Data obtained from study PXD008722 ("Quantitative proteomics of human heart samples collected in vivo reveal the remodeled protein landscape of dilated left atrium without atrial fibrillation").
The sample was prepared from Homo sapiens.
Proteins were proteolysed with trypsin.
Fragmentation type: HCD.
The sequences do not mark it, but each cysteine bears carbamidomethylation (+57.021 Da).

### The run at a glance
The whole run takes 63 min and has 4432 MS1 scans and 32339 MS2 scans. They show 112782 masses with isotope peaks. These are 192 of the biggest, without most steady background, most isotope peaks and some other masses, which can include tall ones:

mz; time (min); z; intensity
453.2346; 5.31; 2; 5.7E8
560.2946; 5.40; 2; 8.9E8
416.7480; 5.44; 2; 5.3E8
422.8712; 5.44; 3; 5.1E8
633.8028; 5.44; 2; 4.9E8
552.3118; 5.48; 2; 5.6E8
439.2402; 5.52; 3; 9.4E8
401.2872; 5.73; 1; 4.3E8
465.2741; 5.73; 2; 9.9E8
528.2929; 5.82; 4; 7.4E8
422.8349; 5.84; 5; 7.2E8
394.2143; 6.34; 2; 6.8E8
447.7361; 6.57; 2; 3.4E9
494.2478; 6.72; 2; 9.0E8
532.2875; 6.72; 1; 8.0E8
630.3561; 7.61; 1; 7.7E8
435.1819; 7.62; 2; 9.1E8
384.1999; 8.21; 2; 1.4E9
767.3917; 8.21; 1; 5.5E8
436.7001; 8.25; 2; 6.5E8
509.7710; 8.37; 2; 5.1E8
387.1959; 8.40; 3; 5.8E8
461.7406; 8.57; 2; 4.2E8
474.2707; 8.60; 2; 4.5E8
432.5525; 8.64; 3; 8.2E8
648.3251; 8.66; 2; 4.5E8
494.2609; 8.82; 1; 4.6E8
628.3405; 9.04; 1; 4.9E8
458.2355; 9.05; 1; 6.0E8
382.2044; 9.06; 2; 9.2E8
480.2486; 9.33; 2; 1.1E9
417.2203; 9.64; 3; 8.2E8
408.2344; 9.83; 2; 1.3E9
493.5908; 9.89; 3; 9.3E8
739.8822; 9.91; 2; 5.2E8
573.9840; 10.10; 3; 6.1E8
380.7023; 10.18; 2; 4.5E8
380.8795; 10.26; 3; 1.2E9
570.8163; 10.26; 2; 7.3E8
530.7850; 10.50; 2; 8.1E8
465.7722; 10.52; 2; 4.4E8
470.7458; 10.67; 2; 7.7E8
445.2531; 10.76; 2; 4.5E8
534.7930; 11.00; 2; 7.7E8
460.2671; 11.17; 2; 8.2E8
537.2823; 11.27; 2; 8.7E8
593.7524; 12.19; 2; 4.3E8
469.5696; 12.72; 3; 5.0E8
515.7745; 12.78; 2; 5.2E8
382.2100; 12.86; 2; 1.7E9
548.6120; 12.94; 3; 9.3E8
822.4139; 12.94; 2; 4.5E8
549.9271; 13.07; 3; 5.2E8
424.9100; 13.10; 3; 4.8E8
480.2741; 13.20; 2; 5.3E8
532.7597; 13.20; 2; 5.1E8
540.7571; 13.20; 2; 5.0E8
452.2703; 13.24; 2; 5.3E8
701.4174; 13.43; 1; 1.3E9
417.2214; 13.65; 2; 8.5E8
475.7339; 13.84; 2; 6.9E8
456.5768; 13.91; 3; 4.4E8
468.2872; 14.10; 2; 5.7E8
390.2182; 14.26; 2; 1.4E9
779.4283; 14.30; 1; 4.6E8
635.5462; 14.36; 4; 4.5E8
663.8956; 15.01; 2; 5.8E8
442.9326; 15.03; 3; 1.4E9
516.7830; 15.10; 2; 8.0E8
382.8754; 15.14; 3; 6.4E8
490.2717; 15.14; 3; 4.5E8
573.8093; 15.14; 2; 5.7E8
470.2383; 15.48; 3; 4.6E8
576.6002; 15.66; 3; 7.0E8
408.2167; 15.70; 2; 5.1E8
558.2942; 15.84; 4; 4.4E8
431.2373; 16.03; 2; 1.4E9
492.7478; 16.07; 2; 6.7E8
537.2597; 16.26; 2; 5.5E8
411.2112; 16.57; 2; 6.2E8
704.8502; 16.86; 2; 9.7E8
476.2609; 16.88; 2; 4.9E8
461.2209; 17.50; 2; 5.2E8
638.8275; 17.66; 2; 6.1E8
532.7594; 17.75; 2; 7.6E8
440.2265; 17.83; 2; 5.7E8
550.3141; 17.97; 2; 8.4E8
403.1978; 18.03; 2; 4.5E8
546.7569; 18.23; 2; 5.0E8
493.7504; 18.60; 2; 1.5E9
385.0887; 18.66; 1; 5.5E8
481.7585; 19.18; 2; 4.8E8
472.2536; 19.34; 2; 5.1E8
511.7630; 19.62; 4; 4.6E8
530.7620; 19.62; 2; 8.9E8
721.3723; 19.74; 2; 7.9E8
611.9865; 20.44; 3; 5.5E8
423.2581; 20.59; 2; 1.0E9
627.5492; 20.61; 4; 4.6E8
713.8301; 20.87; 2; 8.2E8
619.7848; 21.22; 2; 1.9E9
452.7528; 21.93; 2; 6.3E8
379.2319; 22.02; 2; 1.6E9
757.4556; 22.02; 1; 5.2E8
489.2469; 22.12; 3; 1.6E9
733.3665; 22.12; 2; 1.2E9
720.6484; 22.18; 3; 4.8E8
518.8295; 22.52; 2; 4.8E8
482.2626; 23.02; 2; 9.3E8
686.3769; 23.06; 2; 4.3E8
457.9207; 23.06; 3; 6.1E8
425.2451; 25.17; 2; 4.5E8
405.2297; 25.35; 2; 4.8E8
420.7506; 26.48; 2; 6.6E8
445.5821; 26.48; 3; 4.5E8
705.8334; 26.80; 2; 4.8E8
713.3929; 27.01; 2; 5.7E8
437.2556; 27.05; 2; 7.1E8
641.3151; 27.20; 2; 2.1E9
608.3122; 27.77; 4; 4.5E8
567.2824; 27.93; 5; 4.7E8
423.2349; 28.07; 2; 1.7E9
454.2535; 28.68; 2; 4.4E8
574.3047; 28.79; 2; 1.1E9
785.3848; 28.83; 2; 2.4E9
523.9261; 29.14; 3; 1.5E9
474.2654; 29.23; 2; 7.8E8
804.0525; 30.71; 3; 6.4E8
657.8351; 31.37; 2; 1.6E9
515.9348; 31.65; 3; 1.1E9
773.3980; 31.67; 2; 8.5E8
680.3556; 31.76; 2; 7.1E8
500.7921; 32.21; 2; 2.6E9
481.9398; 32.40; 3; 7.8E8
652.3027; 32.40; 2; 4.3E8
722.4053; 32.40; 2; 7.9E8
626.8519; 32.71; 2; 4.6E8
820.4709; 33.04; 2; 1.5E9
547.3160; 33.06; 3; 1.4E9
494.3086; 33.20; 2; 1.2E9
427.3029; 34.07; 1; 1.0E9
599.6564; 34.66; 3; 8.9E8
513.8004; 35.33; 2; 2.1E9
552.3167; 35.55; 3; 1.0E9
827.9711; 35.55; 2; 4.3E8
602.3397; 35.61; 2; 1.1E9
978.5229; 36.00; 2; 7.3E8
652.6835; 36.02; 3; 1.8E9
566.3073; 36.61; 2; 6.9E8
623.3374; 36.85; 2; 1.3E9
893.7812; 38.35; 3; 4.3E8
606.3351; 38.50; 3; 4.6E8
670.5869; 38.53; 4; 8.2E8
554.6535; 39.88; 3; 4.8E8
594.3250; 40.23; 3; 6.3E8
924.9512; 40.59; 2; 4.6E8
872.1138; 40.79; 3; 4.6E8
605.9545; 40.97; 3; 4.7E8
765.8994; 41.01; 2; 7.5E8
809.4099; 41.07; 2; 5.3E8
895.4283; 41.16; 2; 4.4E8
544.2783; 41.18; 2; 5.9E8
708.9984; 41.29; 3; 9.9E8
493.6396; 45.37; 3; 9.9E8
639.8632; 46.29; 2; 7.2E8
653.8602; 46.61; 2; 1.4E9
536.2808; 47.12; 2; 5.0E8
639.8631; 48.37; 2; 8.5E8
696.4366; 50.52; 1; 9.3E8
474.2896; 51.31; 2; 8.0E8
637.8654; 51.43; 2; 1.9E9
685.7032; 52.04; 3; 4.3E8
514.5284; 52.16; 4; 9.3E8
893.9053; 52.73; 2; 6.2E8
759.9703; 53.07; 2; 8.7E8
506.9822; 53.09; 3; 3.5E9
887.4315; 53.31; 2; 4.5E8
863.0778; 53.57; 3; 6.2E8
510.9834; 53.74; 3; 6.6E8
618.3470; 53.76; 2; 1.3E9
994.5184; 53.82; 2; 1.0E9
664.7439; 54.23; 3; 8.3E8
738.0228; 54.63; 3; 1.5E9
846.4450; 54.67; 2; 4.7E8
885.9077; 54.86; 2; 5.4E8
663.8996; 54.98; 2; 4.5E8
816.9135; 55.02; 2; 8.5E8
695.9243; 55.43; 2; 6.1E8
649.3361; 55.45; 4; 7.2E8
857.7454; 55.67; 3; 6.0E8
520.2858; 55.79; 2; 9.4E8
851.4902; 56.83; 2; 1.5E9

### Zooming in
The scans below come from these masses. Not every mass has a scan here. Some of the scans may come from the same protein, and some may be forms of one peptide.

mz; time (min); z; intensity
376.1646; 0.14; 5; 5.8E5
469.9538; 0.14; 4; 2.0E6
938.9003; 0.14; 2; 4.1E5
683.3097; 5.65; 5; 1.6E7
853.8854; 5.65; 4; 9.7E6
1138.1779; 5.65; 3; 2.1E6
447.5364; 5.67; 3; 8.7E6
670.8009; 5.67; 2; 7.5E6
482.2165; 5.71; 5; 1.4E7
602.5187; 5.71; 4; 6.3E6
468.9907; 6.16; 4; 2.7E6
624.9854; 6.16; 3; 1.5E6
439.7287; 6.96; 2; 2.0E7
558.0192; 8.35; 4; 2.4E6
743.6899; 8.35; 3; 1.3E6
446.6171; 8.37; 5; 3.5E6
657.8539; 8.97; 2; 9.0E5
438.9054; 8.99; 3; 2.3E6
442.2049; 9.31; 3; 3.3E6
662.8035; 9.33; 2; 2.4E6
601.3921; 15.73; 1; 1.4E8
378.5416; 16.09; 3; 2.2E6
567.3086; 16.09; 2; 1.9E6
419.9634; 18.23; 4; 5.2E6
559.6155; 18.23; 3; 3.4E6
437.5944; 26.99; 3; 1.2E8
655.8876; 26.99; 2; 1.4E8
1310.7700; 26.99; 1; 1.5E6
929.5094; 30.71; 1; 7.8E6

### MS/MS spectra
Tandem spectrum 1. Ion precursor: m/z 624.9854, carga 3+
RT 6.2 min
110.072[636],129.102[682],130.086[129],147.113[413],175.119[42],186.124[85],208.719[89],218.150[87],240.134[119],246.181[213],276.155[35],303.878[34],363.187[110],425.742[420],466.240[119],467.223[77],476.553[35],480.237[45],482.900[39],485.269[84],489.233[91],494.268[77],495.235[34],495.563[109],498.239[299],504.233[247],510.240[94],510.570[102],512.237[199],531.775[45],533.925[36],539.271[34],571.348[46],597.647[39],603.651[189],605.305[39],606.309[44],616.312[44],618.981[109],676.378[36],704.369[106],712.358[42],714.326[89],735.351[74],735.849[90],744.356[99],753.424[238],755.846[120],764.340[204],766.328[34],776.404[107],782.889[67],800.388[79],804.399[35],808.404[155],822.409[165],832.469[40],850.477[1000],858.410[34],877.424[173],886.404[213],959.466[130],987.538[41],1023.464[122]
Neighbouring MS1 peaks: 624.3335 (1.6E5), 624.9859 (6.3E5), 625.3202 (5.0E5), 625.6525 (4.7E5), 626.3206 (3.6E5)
Peak identities: 850.477 y8 | 129.102 y1-H2O | 110.072 imm. H | 425.742 y8^2+ | 147.113 y1 | 753.424 y7 | 886.404 b8 | 246.181 y2 | 512.237 b9^2+ | 603.651 prec-CH4SO^3+ | 822.409 b8-CH4SO | 808.404 y14^2+ | 959.466 b9-CH4SO | 130.086 y1-NH3 | 1023.464 b9 | 755.846 b14-H2O^2+ | 240.134 b3-H2O | 618.981 prec-H2O^3+ | 776.404 y14-CH4SO^2+ | 744.356 y13^2+ | 735.849 y13-NH3^2+ | 714.326 b13^2+ | 485.269 y9-H2O^2+ | 494.268 y9^2+ | 735.351 y13-H2O^2+ | 712.358 y13-CH4SO^2+ | 987.538 y9 | 832.469 y8-H2O | 605.305 internal PP[Oxidation]GHTV | 858.410 a8 | 539.271 y14^3+
What it could be:
1) GSIKEM[Oxidation]SHHPP[Oxidation]GHTVVK	moderate
Protein: Sarcoplasmic reticulum histidine-rich calcium-binding protein (HRC, P23327), if the peptide is right

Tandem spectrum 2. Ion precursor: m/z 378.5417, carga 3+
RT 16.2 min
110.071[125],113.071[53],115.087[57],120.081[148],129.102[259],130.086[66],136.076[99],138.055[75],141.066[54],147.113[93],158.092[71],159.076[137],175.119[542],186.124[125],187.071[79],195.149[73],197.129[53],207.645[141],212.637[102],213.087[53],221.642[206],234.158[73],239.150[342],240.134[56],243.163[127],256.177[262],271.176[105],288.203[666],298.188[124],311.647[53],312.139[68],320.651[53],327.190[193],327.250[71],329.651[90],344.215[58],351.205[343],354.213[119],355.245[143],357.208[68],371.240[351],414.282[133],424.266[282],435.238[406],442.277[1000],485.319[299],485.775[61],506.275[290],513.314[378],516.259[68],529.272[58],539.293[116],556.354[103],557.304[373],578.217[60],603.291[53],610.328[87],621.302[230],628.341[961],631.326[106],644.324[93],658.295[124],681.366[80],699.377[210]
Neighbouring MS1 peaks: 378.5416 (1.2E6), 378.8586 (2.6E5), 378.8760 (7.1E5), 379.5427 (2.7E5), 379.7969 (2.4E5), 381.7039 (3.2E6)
Peak identities: 442.277 b4 | 628.341 b6 | 288.203 y2 | 175.119 y1 | 435.238 y3 | 513.314 b5 | 557.304 y5-CH4SO | 371.240 y3-CH4SO | 239.150 b2-NH3 | 485.319 a5 | 506.275 y4 | 424.266 b4-H2O | 256.177 b2 | 621.302 y5 | 699.377 b7 | 221.642 b4^2+ | 120.081 b2-NH3^2+ | 355.245 b3 | 159.076 internal SA | 414.282 a4 | 271.176 y2-NH3 | 212.637 b4-H2O^2+ | 610.328 b6-H2O | 681.366 b7-H2O | 187.071 internal AD | 327.250 a3 | 158.092 y1-NH3 | 357.208 prec-CH4SO^3+ | 141.066 internal SA-H2O | 603.291 y5-H2O
What it could be:
1) VRVSADAM[Oxidation]LR	very high
Protein: Troponin I, slow skeletal muscle (TNNI1, P19237)

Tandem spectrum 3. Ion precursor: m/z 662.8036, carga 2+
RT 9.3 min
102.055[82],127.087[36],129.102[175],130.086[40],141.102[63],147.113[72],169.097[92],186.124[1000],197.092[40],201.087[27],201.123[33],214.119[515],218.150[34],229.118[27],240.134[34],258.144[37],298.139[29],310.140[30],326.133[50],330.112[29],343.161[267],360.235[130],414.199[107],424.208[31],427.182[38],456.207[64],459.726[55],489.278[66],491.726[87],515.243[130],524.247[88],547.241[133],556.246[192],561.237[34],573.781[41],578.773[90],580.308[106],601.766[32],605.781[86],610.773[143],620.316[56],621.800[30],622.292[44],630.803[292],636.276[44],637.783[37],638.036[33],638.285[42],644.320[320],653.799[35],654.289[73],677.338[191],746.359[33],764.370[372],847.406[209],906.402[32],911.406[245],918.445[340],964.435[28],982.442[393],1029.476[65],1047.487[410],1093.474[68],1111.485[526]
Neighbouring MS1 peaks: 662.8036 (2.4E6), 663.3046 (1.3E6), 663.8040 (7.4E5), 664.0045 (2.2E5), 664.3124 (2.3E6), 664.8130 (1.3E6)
Peak identities: 186.124 a2 | 1111.485 y10 | 214.119 b2 | 1047.487 y10-CH4SO | 982.442 y9 | 764.370 y7 | 918.445 y9-CH4SO | 630.803 prec-CH4SO^2+ | 343.161 b3 | 911.406 y8 | 847.406 y8-CH4SO | 556.246 y10^2+ | 677.338 y6 | 129.102 y1-H2O | 547.241 y10-H2O^2+ | 360.235 y3 | 414.199 b4 | 524.247 y10-CH4SO^2+ | 491.726 y9^2+ | 605.781 y11^2+ | 102.055 imm. E | 654.289 prec-NH3^2+ | 147.113 y1 | 1093.474 y10-H2O | 489.278 y4 | 456.207 y8^2+ | 620.316 y5 | 459.726 y9-CH4SO^2+ | 326.133 b3-NH3 | 573.781 y11-CH4SO^2+ | 130.086 y1-NH3 | 197.092 b2-NH3 | 653.799 prec-H2O^2+ | 561.237 b5 | 201.123 internal VE-CO | 746.359 y7-H2O | 424.208 y8-CH4SO^2+ | 964.435 y9-H2O | 201.087 internal EA | 229.118 internal VE
What it could be:
1) NVEAM[Oxidation]SGMEGRK	very high
Protein: Troponin I, slow skeletal muscle (TNNI1, P19237)

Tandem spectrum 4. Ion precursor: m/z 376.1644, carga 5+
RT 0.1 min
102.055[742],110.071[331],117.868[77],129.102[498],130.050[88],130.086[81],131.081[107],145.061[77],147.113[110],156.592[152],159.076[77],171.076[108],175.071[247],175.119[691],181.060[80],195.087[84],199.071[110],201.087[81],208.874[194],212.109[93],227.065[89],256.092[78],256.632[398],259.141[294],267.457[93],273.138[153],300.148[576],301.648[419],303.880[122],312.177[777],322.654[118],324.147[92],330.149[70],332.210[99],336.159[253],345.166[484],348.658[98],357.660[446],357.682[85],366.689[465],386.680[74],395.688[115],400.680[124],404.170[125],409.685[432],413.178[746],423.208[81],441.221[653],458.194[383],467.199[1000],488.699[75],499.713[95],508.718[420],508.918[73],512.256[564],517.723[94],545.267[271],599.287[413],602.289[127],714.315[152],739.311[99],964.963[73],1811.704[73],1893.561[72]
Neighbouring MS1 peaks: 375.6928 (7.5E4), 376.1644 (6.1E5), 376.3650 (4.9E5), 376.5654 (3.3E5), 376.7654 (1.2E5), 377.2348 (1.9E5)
Peak identities: 467.199 b9^2+ | 312.177 y2 | 413.178 y7-H2O^2+ | 102.055 imm. E | 175.119 y1 | 441.221 y3 | 300.148 y5^2+ | 512.256 y4 | 345.166 b7^2+ | 357.660 y6^2+ | 409.685 b8^2+ | 508.718 b10-H2O^2+ | 301.648 b6^2+ | 599.287 y5 | 256.632 y4^2+ | 458.194 b9-H2O^2+ | 110.071 imm. H | 545.267 b5 | 336.159 b7-H2O^2+ | 273.138 b5^2+ | 714.315 y6 | 156.592 y2^2+ | 602.289 b6 | 400.680 b8-H2O^2+ | 131.081 internal SA-CO | 348.658 y6-H2O^2+ | 517.723 b10^2+ | 212.109 y3-H2O^2+ | 195.087 b2 | 423.208 y3-H2O | 201.087 internal AE | 145.061 internal GS | 159.076 internal SA
What it could be:
1) GHRGHGSEDTEDSAEHR	very high
Protein: Sarcoplasmic reticulum histidine-rich calcium-binding protein (HRC, P23327)

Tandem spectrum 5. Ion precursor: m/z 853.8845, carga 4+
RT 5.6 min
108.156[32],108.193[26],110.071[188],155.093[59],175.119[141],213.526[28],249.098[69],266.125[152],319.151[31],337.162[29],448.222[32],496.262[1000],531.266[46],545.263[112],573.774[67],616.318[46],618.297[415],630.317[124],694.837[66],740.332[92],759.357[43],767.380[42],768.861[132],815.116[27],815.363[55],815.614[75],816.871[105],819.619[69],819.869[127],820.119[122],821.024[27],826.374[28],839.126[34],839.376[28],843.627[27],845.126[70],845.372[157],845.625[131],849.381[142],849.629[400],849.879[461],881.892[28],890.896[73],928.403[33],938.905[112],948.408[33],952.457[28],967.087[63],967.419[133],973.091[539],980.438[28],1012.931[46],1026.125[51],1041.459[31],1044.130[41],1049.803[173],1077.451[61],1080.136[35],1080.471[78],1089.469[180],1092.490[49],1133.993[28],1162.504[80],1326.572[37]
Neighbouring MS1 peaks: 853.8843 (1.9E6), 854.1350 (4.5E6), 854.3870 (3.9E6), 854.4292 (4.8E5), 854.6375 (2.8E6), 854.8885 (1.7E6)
Peak identities: 496.262 y4 | 973.091 b25^3+ | 849.879 prec-NH3^4+ isotope | 618.297 y10^2+ | 849.629 prec-NH3^4+ | 110.071 imm. H | 1089.469 b19^2+ | 1049.803 y27^3+ | 266.125 b2 | 849.381 prec-H2O^4+ | 175.119 y1 | 768.861 y13^2+ | 819.869 y28^4+ isotope | 630.317 b5 | 820.119 y28^4+ 2nd isotope | 545.263 b9^2+ | 938.905 b16^2+ | 816.871 b14^2+ | 1162.504 y20^2+ | 1080.471 b19-H2O^2+ | 890.896 y15^2+ | 249.098 b2-NH3 | 819.619 y28^4+ | 573.774 b10^2+ | 694.837 b12^2+ | 1077.451 y18^2+ | 1026.125 y26^3+ | 1092.490 y28^3+ | 1012.931 y17^2+ | 759.357 b13^2+ | 767.380 b6 | 1080.136 b28^3+ | 948.408 y16^2+ | 928.403 y24^3+ | 448.222 b7^2+ | 319.151 b3-H2O | 337.162 b3 | 980.438 y25^3+ | 1133.993 y19^2+ | 826.374 y14^2+ | 952.457 b8 | 881.892 y15-H2O^2+ | 821.024 y21^3+
What it could be:
1) HQAHRHQGHGIEEDEDVSDGHHHRDPSHR	very high
Protein: Sarcoplasmic reticulum histidine-rich calcium-binding protein (HRC, P23327)

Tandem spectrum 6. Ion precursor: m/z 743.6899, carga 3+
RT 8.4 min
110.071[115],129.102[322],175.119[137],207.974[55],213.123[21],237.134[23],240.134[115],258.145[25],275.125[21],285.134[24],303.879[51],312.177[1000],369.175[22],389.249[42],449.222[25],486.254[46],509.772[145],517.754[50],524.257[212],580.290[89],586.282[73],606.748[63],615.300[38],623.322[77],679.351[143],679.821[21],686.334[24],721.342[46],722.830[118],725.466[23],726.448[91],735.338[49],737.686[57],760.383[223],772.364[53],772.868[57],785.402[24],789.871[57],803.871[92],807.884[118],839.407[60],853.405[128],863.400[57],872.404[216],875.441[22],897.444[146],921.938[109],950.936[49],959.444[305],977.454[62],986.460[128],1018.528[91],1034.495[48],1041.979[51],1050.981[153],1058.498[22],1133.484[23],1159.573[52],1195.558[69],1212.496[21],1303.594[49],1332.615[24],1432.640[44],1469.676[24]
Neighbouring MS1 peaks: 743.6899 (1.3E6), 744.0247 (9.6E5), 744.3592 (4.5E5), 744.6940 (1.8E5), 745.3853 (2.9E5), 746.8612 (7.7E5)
Peak identities: 312.177 y2 | 959.444 b17^2+ | 760.383 y6 | 872.404 y15^2+ | 524.257 y4 | 1050.981 y18^2+ | 897.444 y7 | 175.119 y1 | 986.460 y17^2+ | 853.405 b15^2+ | 722.830 y12^2+ | 807.884 y14^2+ | 240.134 b2-H2O | 110.071 imm. H | 921.938 y16^2+ | 803.871 b14^2+ | 623.322 y5 | 586.282 y9^2+ | 1195.558 b11 | 977.454 y17-H2O^2+ | 863.400 y15-H2O^2+ | 772.868 y13^2+ isotope | 737.686 prec-H2O^3+ | 772.364 y13^2+ | 1041.979 y18-H2O^2+ | 517.754 y8^2+ | 950.936 b17-NH3^2+ | 735.338 b13^2+ | 1034.495 y8 | 486.254 b4 | 615.300 b5 | 449.222 y7^2+ | 258.145 b2 | 785.402 b7 | 1332.615 b12 | 1469.676 b13 | 686.334 b6 | 237.134 internal HV | 369.175 b3-H2O | 1058.498 b10 | 275.125 internal HH
What it could be:
1) KEEVEAVSGEHHHHVPDHR	very high
Protein: Sarcoplasmic reticulum histidine-rich calcium-binding protein (HRC, P23327)

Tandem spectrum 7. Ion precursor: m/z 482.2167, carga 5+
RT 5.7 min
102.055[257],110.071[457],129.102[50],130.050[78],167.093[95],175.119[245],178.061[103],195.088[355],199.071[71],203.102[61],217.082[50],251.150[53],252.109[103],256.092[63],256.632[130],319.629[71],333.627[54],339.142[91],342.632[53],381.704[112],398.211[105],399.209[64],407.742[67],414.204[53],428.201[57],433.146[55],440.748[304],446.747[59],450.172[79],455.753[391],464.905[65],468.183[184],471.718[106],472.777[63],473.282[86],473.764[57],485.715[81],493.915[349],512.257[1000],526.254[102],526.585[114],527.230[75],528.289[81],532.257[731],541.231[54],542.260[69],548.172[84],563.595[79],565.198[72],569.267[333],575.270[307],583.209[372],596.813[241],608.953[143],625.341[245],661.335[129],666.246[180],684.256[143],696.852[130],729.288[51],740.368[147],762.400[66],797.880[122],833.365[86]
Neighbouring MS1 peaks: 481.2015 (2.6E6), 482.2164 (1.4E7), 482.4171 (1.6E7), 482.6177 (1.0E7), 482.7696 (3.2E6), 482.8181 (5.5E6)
Peak identities: 512.257 y4 | 532.257 y13^3+ | 110.071 imm. H | 583.209 b6 | 195.088 b2 | 493.915 y12^3+ | 575.270 y14^3+ | 102.055 imm. E | 625.341 y5 | 175.119 y1 | 596.813 y9^2+ | 468.183 b5 | 666.246 b7-H2O | 740.368 y12^2+ | 684.256 b7 | 608.953 y15^3+ | 696.852 y11^2+ | 256.632 y4^2+ | 661.335 y10^2+ | 797.880 y13^2+ | 381.704 y6^2+ | 398.211 y9^3+ | 252.109 b3 | 167.093 a2 | 339.142 b4 | 450.172 b5-H2O | 565.198 b6-H2O | 199.071 internal SE-H2O | 762.400 y6 | 464.905 y11^3+ | 399.209 y3 | 333.627 b7-H2O^2+ | 251.150 internal HL | 342.632 b7^2+ | 217.082 internal SE
What it could be:
1) GHGSEDTEDSAEHRHHLP[Oxidation]SHR	moderate
2) GHGSEDTEDSAEHRHHLPSH[Oxidation]R	very low
These differ only in where the modification sits.
Protein: Sarcoplasmic reticulum histidine-rich calcium-binding protein (HRC, P23327)

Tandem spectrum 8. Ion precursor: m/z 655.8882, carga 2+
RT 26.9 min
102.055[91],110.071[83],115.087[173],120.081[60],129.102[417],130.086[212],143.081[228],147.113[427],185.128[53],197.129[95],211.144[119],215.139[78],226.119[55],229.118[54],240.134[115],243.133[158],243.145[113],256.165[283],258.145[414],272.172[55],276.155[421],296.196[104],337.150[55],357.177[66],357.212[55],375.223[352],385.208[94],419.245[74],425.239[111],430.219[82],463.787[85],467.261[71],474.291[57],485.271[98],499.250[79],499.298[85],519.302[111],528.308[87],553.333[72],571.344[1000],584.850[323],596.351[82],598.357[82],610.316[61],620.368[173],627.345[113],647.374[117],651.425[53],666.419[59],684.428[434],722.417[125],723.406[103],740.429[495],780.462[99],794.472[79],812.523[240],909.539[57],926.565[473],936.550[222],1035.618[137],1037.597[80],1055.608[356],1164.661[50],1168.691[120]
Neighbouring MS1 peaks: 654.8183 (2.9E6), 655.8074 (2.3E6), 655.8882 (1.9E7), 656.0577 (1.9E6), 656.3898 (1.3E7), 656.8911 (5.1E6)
Peak identities: 571.344 y5 | 740.429 b7 | 926.565 y8 | 684.428 y6 | 147.113 y1 | 276.155 y2 | 129.102 y1-H2O | 258.145 y2-H2O | 1055.608 y9 | 375.223 y3 | 584.850 y10^2+ | 256.165 b3 | 812.523 y7 | 143.081 b2 | 936.550 b9 | 130.086 y1-NH3 | 620.368 y11^2+ | 115.087 a2 | 243.133 internal LE | 1035.618 b10 | 722.417 b7-H2O | 1168.691 y10 | 211.144 internal LP | 647.374 prec-NH3^2+ | 243.145 internal NK | 627.345 b6 | 425.239 internal PVVE | 519.302 y9-H2O^2+ | 296.196 internal PVV | 723.406 b7-NH3 | 485.271 internal LENK | 197.129 internal PV | 385.208 b4 | 102.055 imm. E | 528.308 y9^2+ | 463.787 y8^2+ | 1037.597 y9-H2O | 499.250 b5 | 215.139 internal LE-CO | 419.245 b8^2+ | 553.333 y5-H2O | 357.177 internal LEN | 610.316 b6-NH3 | 666.419 y6-H2O | 474.291 y4 | 909.539 y8-NH3 | 357.212 y3-H2O | 229.118 internal VE | 185.128 internal AL | 1164.661 b11
What it could be:
1) AALENKLPVVEK	very high
Protein: Ankyrin repeat domain-containing protein 1 (ANKRD1, Q15327)

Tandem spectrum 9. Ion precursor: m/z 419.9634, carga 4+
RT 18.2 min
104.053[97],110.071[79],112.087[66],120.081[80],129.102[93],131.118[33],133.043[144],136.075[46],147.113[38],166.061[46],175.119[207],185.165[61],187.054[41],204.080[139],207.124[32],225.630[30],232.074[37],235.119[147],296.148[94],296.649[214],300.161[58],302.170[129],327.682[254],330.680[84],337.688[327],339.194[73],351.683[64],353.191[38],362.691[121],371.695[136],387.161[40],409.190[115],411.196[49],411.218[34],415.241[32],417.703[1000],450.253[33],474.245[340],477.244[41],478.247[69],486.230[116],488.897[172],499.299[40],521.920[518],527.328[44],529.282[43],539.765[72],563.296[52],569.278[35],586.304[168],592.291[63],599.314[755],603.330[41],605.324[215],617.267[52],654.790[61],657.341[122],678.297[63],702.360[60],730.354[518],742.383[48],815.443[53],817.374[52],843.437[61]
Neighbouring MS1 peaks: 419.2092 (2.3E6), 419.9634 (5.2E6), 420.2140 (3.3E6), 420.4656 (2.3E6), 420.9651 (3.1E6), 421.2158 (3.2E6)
Peak identities: 417.703 y7^2+ | 599.314 b5 | 521.920 y13^3+ | 730.354 b6 | 474.245 y8^2+ | 337.688 y6^2+ | 175.119 y1 | 488.897 y12^3+ | 586.304 y5-NH3 | 133.043 imm. C(cam) | 204.080 internal CA-CO | 302.170 y5^2+ | 657.341 y6-NH3 | 486.230 internal VRDD | 409.190 y7-NH3^2+ | 104.053 imm. M | 539.765 y9^2+ | 112.087 imm. R-NH3 | 185.165 a2 | 843.437 b7 | 654.790 y11^2+ | 702.360 a6 | 300.161 b5^2+ | 815.443 a7 | 817.374 y7-NH3 | 529.282 y4-NH3 | 603.330 y5 | 387.161 internal RDD | 232.074 internal CA | 415.241 y3-NH3
What it could be:
1) IVRDDMLCAGNTRR	very high
Protein: Tryptase beta-2 (TPSB2, P20231) (or a close relative)

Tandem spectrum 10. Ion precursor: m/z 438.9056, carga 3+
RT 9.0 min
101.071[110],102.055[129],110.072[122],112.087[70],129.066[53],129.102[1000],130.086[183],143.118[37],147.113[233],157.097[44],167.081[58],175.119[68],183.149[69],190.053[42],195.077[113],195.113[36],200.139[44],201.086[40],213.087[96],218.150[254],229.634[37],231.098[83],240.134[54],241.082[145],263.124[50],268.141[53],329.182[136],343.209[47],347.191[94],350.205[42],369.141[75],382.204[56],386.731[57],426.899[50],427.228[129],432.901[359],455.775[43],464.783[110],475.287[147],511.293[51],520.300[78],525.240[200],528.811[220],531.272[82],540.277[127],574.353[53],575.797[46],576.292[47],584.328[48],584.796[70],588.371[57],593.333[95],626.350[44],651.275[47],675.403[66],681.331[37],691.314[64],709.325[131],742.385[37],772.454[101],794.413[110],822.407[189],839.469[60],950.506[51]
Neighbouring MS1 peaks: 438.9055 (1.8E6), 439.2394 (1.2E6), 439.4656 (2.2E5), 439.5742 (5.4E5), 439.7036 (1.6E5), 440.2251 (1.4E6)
Peak identities: 129.102 y1-H2O | 432.901 prec-H2O^3+ | 218.150 y2 | 147.113 y1 | 528.811 y9^2+ | 525.240 b4-H2O | 822.407 b7-H2O | 130.086 y1-NH3 | 475.287 y4 | 241.082 b2-H2O | 329.182 y3-H2O | 709.325 b6-H2O | 102.055 a1 | 540.277 b9-H2O^2+ | 101.071 imm. Q | 464.783 y8^2+ | 772.454 y7 | 593.333 y10^2+ | 347.191 y3 | 231.098 a2 | 520.300 y9-NH3^2+ | 369.141 b3-H2O | 584.796 b10^2+ | 112.087 imm. R-NH3 | 675.403 y6 | 588.371 y5 | 386.731 y7^2+ | 950.506 b8-H2O | 263.124 b4-H2O^2+ | 584.328 y10-H2O^2+ | 576.292 b10-NH3^2+ | 575.797 b10-H2O^2+ | 200.139 y2-H2O | 626.350 internal PSLKEA | 455.775 y8-H2O^2+ | 201.086 internal EA | 229.634 y4-NH3^2+
What it could be:
1) EEQRPSLKEAK	very high
Protein: Nexilin (NEXN, Q0ZGT2)

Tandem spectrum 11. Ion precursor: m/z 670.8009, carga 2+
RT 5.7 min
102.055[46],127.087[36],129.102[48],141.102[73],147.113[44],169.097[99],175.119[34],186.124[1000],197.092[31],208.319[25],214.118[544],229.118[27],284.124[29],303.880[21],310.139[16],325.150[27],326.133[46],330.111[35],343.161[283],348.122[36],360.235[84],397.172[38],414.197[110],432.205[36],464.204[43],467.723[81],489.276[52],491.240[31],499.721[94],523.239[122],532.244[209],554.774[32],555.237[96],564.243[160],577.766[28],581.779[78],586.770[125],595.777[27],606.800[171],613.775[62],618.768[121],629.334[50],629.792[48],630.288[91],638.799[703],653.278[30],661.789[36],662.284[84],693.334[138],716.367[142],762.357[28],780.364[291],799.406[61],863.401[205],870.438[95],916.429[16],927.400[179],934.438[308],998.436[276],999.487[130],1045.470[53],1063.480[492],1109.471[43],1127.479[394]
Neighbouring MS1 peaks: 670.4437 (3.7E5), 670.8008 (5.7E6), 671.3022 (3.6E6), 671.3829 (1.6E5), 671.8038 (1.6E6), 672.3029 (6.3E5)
Relative to scan 3, the neutral mass is about 15.99 Da heavier. Shared peaks include scan 3's b2, b3, b4, y1, y3 and y4. Moved by the same mass, divided by the ion's charge: scan 3's y6 to 693.334, y7 to 780.364, y8 to 927.400, y8^2+ to 464.204, y9 to 998.436.
Peak identities: 186.124 a2 | 638.799 prec-CH4SO^2+ | 214.118 b2 | 1063.480 y10-CH4SO | 1127.479 y10 | 934.438 y9-CH4SO | 780.364 y7 | 343.161 b3 | 998.436 y9 | 532.244 y10-CH4SO^2+ | 863.401 y8-CH4SO | 927.400 y8 | 564.243 y10^2+ | 716.367 y7-CH4SO | 693.334 y6 | 414.197 b4 | 555.237 y10-H2O^2+ | 499.721 y9^2+ | 662.284 prec-NH3^2+ | 360.235 y3 | 467.723 y9-CH4SO^2+ | 581.779 y11-CH4SO^2+ | 613.775 y11^2+ | 489.276 y4 | 629.334 y6-CH4SO | 129.102 y1-H2O | 102.055 imm. E | 326.133 b3-NH3 | 147.113 y1 | 1109.471 y10-H2O | 464.204 y8^2+ | 397.172 b4-NH3 | 432.205 y8-CH4SO^2+ | 348.122 internal EAM[Oxidation] | 661.789 prec-H2O^2+ | 330.111 internal EAM[Oxidation]-H2O | 197.092 b2-NH3 | 762.357 y7-H2O | 229.118 internal VE | 325.150 b3-H2O
What it could be:
1) NVEAM[Oxidation]SGM[Oxidation]EGRK	very high
Protein: Troponin I, slow skeletal muscle (TNNI1, P19237)

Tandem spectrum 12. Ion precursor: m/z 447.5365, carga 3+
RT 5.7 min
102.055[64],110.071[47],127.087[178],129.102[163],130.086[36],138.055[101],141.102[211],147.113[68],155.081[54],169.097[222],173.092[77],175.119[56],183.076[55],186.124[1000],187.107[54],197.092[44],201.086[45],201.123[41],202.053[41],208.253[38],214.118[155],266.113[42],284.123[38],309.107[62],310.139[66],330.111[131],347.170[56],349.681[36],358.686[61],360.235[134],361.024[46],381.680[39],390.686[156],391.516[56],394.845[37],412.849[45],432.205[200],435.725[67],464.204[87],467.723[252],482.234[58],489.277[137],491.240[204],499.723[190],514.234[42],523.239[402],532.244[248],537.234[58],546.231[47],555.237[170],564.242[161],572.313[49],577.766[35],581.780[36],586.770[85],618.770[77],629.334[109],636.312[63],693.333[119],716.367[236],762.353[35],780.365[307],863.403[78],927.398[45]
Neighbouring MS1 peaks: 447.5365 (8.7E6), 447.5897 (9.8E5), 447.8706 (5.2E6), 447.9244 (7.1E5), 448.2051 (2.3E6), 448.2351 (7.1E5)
Same neutral mass as scan 11, in a different charge state and at about the same time. The peaks in common include that scan's y3, y4, y6, y7, y8, y8^2+, y9^2+ and y10^2+.
Peak identities: 186.124 a2 | 780.365 y7 | 467.723 y9-CH4SO^2+ | 532.244 y10-CH4SO^2+ | 716.367 y7-CH4SO | 432.205 y8-CH4SO^2+ | 499.723 y9^2+ | 555.237 y10-H2O^2+ | 129.102 y1-H2O | 564.242 y10^2+ | 390.686 y7^2+ | 214.118 b2 | 489.277 y4 | 360.235 y3 | 693.333 y6 | 629.334 y6-CH4SO | 464.204 y8^2+ | 863.403 y8-CH4SO | 173.092 internal EA-CO | 147.113 y1 | 102.055 imm. E | 636.312 y5 | 358.686 y7-CH4SO^2+ | 347.170 y6^2+ | 183.076 internal EA-H2O | 572.313 y5-CH4SO | 201.086 internal EA | 927.398 y8 | 197.092 b2-NH3 | 381.680 y7-H2O^2+ | 130.086 y1-NH3 | 762.353 y7-H2O
What it could be:
1) NVEAM[Oxidation]SGM[Oxidation]EGRK	very high
Protein: Troponin I, slow skeletal muscle (TNNI1, P19237)

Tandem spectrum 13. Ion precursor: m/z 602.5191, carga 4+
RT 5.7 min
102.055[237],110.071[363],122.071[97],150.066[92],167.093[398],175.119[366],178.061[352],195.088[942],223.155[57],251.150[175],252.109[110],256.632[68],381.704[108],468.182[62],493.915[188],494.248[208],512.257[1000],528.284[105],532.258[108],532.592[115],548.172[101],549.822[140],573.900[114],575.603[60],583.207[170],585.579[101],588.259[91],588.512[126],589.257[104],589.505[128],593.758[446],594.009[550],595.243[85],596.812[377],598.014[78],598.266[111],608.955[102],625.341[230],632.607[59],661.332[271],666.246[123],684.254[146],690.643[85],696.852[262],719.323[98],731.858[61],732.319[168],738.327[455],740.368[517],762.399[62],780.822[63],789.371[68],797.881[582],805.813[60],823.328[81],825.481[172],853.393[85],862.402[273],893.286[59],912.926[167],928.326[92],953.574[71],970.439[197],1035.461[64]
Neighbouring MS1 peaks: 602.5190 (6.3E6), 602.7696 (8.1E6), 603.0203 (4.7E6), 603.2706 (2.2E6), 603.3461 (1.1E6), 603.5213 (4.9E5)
Peak identities: 512.257 y4 | 195.088 b2 | 797.881 y13^2+ | 740.368 y12^2+ | 738.327 y19^3+ | 167.093 a2 | 596.812 y9^2+ | 175.119 y1 | 110.071 imm. H | 862.402 y14^2+ | 661.332 y10^2+ | 696.852 y11^2+ | 102.055 imm. E | 625.341 y5 | 494.248 y4-H2O | 970.439 y16^2+ | 493.915 y12^3+ | 251.150 internal HL | 583.207 b6 | 912.926 y15^2+ | 684.254 b7 | 588.512 y20^4+ isotope | 666.246 b7-H2O | 532.592 y13^3+ isotope | 598.266 prec-NH3^4+ | 252.109 b3 | 381.704 y6^2+ | 532.258 y13^3+ | 528.284 y8^2+ | 608.955 y15^3+ | 719.323 y18^3+ | 928.326 b9 | 588.259 y20^4+ | 853.393 y14-H2O^2+ | 823.328 b15^2+ | 598.014 prec-H2O^4+ | 789.371 y13-NH3^2+ | 256.632 y4^2+ | 468.182 b5 | 762.399 y6 | 731.858 y12-NH3^2+ | 632.607 b17^3+ | 223.155 internal HL-CO
What it could be:
1) GHGSEDTEDSAEHRHHLP[Oxidation]SHR	low
2) GHGSEDTEDSAEHRHHLPSH[Oxidation]R	very low
These differ only in where the modification sits.
Protein: Sarcoplasmic reticulum histidine-rich calcium-binding protein (HRC, P23327), if the peptide is right

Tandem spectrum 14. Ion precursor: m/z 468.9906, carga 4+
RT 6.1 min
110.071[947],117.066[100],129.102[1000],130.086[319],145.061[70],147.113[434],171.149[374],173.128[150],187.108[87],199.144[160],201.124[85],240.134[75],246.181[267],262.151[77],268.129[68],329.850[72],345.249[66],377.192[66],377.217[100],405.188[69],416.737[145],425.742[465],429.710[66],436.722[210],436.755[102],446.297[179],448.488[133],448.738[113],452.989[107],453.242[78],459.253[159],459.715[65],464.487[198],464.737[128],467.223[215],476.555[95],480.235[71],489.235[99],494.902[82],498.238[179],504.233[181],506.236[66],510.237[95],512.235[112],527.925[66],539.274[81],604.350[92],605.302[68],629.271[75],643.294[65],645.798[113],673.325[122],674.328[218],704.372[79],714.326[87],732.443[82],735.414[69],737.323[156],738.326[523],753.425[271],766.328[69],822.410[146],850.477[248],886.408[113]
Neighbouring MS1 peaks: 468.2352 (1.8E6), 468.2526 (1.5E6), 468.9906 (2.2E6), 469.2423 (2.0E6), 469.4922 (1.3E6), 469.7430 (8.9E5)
Peak identities: 129.102 y1-H2O | 110.071 imm. H | 425.742 y8^2+ | 147.113 y1 | 171.149 internal VV-CO | 130.086 y1-NH3 | 753.425 y7 | 246.181 y2 | 850.477 y8 | 464.487 prec-H2O^4+ | 446.297 y4 | 199.144 internal VV | 173.128 y3^2+ | 822.410 b8-CH4SO | 416.737 y8-H2O^2+ | 464.737 prec-NH3^4+ | 645.798 b12^2+ | 886.408 b8 | 512.235 b9^2+ | 452.989 prec-CH4SO^4+ | 377.217 y7^2+ | 117.066 a2 | 476.555 b13^3+ | 510.237 b14^3+ | 714.326 b13^2+ | 201.124 internal SI | 539.274 y14^3+ | 453.242 prec-CH4SO^4+ isotope | 240.134 b3-H2O | 329.850 y9^3+ | 145.061 b2 | 405.188 internal HPP[Oxidation]G | 735.414 y7-H2O | 605.302 internal PP[Oxidation]GHTV | 268.129 internal PP[Oxidation]G | 345.249 y3 | 506.236 internal PP[Oxidation]GHT
What it could be:
1) GSIKEM[Oxidation]SHHPP[Oxidation]GHTVVK	moderate
Protein: Sarcoplasmic reticulum histidine-rich calcium-binding protein (HRC, P23327), if the peptide is right

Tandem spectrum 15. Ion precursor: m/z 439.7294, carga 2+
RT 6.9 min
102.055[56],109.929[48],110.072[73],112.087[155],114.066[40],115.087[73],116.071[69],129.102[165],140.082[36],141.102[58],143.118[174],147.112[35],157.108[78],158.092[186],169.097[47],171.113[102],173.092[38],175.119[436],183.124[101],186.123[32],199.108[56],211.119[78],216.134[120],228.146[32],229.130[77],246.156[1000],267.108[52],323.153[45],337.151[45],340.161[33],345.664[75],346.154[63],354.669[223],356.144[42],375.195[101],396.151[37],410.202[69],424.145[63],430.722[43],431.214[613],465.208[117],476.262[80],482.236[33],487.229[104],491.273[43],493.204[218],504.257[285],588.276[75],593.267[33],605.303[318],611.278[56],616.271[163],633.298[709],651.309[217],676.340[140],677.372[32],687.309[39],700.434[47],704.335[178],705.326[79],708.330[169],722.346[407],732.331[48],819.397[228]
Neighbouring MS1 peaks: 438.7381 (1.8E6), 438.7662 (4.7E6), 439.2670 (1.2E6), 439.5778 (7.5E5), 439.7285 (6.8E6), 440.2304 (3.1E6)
Peak identities: 246.156 y2 | 633.298 b5 | 431.214 prec-NH3^2+ | 175.119 y1 | 722.346 y6 | 605.303 a5 | 504.257 b4 | 651.309 y5 | 158.092 y1-NH3 | 704.335 b6 | 616.271 b5-NH3 | 112.087 imm. R-NH3 | 676.340 a6 | 487.229 b4-NH3 | 375.195 y3 | 476.262 a4 | 211.119 b2-NH3 | 157.108 y1-H2O | 229.130 y2-NH3 | 102.055 imm. E | 430.722 prec-H2O^2+ | 687.309 b6-NH3 | 228.146 b2
What it could be:
1) RAFEEAR	very high
Protein: Nexilin (NEXN, Q0ZGT2)

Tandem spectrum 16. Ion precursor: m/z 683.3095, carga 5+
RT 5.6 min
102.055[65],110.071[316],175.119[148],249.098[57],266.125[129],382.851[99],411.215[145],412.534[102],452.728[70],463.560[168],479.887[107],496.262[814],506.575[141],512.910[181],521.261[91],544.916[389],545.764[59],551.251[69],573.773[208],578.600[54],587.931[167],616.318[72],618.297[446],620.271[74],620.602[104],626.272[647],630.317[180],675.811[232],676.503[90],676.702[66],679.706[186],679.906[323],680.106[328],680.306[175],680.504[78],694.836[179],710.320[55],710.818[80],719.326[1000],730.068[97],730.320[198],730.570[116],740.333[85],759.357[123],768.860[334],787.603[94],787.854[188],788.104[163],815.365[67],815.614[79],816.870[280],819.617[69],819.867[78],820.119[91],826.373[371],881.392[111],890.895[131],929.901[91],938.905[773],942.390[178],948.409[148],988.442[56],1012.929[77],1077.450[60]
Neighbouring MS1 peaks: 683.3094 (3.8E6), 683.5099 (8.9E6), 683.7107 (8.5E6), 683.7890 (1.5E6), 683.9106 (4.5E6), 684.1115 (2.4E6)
The same neutral mass as scan 5, in a different charge state and at about the same time. The peaks in common include that scan's y4, y10^2+, y13^2+, y14^2+, y15^2+, y16^2+, y17^2+ and y18^2+.
Peak identities: 719.326 y12^2+ | 496.262 y4 | 938.905 b16^2+ | 626.272 b16^3+ | 618.297 y10^2+ | 544.916 b14^3+ | 826.373 y14^2+ | 768.860 y13^2+ | 680.106 prec-NH3^5+ isotope | 679.906 prec-NH3^5+ | 110.071 imm. H | 816.870 b14^2+ | 675.811 y11^2+ | 573.773 b10^2+ | 679.706 prec-H2O^5+ | 512.910 y13^3+ | 630.317 b5 | 694.836 b12^2+ | 680.306 prec-NH3^5+ 2nd isotope | 463.560 b12^3+ | 587.931 b15^3+ | 175.119 y1 | 948.409 y16^2+ | 506.575 b13^3+ | 890.895 y15^2+ | 266.125 b2 | 759.357 b13^2+ | 881.392 b15^2+ | 479.887 y12^3+ | 412.534 y10^3+ | 382.851 b10^3+ | 521.261 y8^2+ | 929.901 b16-H2O^2+ | 710.818 y12-NH3^2+ | 680.504 prec-NH3^5+ 3rd isotope | 1012.929 y17^2+ | 452.728 y7^2+ | 551.251 y14^3+ | 102.055 imm. E | 1077.450 y18^2+ | 249.098 b2-NH3 | 988.442 b17^2+ | 710.320 y12-H2O^2+
What it could be:
1) HQAHRHQGHGIEEDEDVSDGHHHRDPSHR	very high
Protein: Sarcoplasmic reticulum histidine-rich calcium-binding protein (HRC, P23327)

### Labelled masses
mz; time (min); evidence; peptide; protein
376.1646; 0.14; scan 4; GHRGHGSEDTEDSAEHR; HRC
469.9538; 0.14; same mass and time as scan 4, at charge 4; GHRGHGSEDTEDSAEHR; HRC
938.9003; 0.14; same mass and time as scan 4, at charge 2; GHRGHGSEDTEDSAEHR; HRC
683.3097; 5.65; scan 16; HQAHRHQGHGIEEDEDVSDGHHHRDPSHR; HRC
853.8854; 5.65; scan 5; HQAHRHQGHGIEEDEDVSDGHHHRDPSHR; HRC
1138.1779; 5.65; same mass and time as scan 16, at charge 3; HQAHRHQGHGIEEDEDVSDGHHHRDPSHR; HRC
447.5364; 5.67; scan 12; NVEAM[Oxidation]SGM[Oxidation]EGRK; TNNI1
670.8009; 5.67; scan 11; NVEAM[Oxidation]SGM[Oxidation]EGRK; TNNI1
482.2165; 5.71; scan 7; GHGSEDTEDSAEHRHHLP[Oxidation]SHR (site uncertain); HRC
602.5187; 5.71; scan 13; GHGSEDTEDSAEHRHHLP[Oxidation]SHR (only a guess); HRC, if the peptide is right
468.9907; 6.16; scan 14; GSIKEM[Oxidation]SHHPP[Oxidation]GHTVVK (uncertain); HRC, if the peptide is right
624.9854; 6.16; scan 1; GSIKEM[Oxidation]SHHPP[Oxidation]GHTVVK (uncertain); HRC, if the peptide is right
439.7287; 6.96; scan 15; RAFEEAR; NEXN
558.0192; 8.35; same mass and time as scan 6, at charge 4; KEEVEAVSGEHHHHVPDHR; HRC
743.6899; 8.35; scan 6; KEEVEAVSGEHHHHVPDHR; HRC
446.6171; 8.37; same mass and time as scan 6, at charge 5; KEEVEAVSGEHHHHVPDHR; HRC
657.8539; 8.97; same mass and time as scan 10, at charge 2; EEQRPSLKEAK; NEXN
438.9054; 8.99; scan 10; EEQRPSLKEAK; NEXN
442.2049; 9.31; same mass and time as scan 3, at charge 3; NVEAM[Oxidation]SGMEGRK; TNNI1
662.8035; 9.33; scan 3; NVEAM[Oxidation]SGMEGRK; TNNI1
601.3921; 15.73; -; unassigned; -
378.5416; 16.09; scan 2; VRVSADAM[Oxidation]LR; TNNI1
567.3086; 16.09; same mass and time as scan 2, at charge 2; VRVSADAM[Oxidation]LR; TNNI1
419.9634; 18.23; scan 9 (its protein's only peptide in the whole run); IVRDDMLCAGNTRR; TPSB2 (or a close relative) (rests on one peptide)
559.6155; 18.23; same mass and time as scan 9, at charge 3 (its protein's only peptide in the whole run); IVRDDMLCAGNTRR; TPSB2 (or a close relative) (rests on one peptide)
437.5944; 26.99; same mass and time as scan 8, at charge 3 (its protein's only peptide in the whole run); AALENKLPVVEK; ANKRD1 (rests on one peptide)
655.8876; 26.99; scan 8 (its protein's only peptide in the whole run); AALENKLPVVEK; ANKRD1 (rests on one peptide)
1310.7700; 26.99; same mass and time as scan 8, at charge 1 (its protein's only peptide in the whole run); AALENKLPVVEK; ANKRD1 (rests on one peptide)
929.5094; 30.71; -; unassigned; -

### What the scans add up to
- Scans 2, 3, 11 and 12: 2 peptides of Troponin I, slow skeletal muscle (TNNI1, P19237). These scans cover residues 116-125 and 164-175 of its 187 residues.
- Scans 4, 5, 6, 7 and 16: 4 peptides of Sarcoplasmic reticulum histidine-rich calcium-binding protein (HRC, P23327). These scans cover residues 133-156, 268-296 and 326-344 of its 699 residues. Scans 1, 13 and 14 may belong here too.
- Scans 10 and 15: 2 peptides of Nexilin (NEXN, Q0ZGT2). These scans cover residues 213-223 and 279-285 of its 675 residues.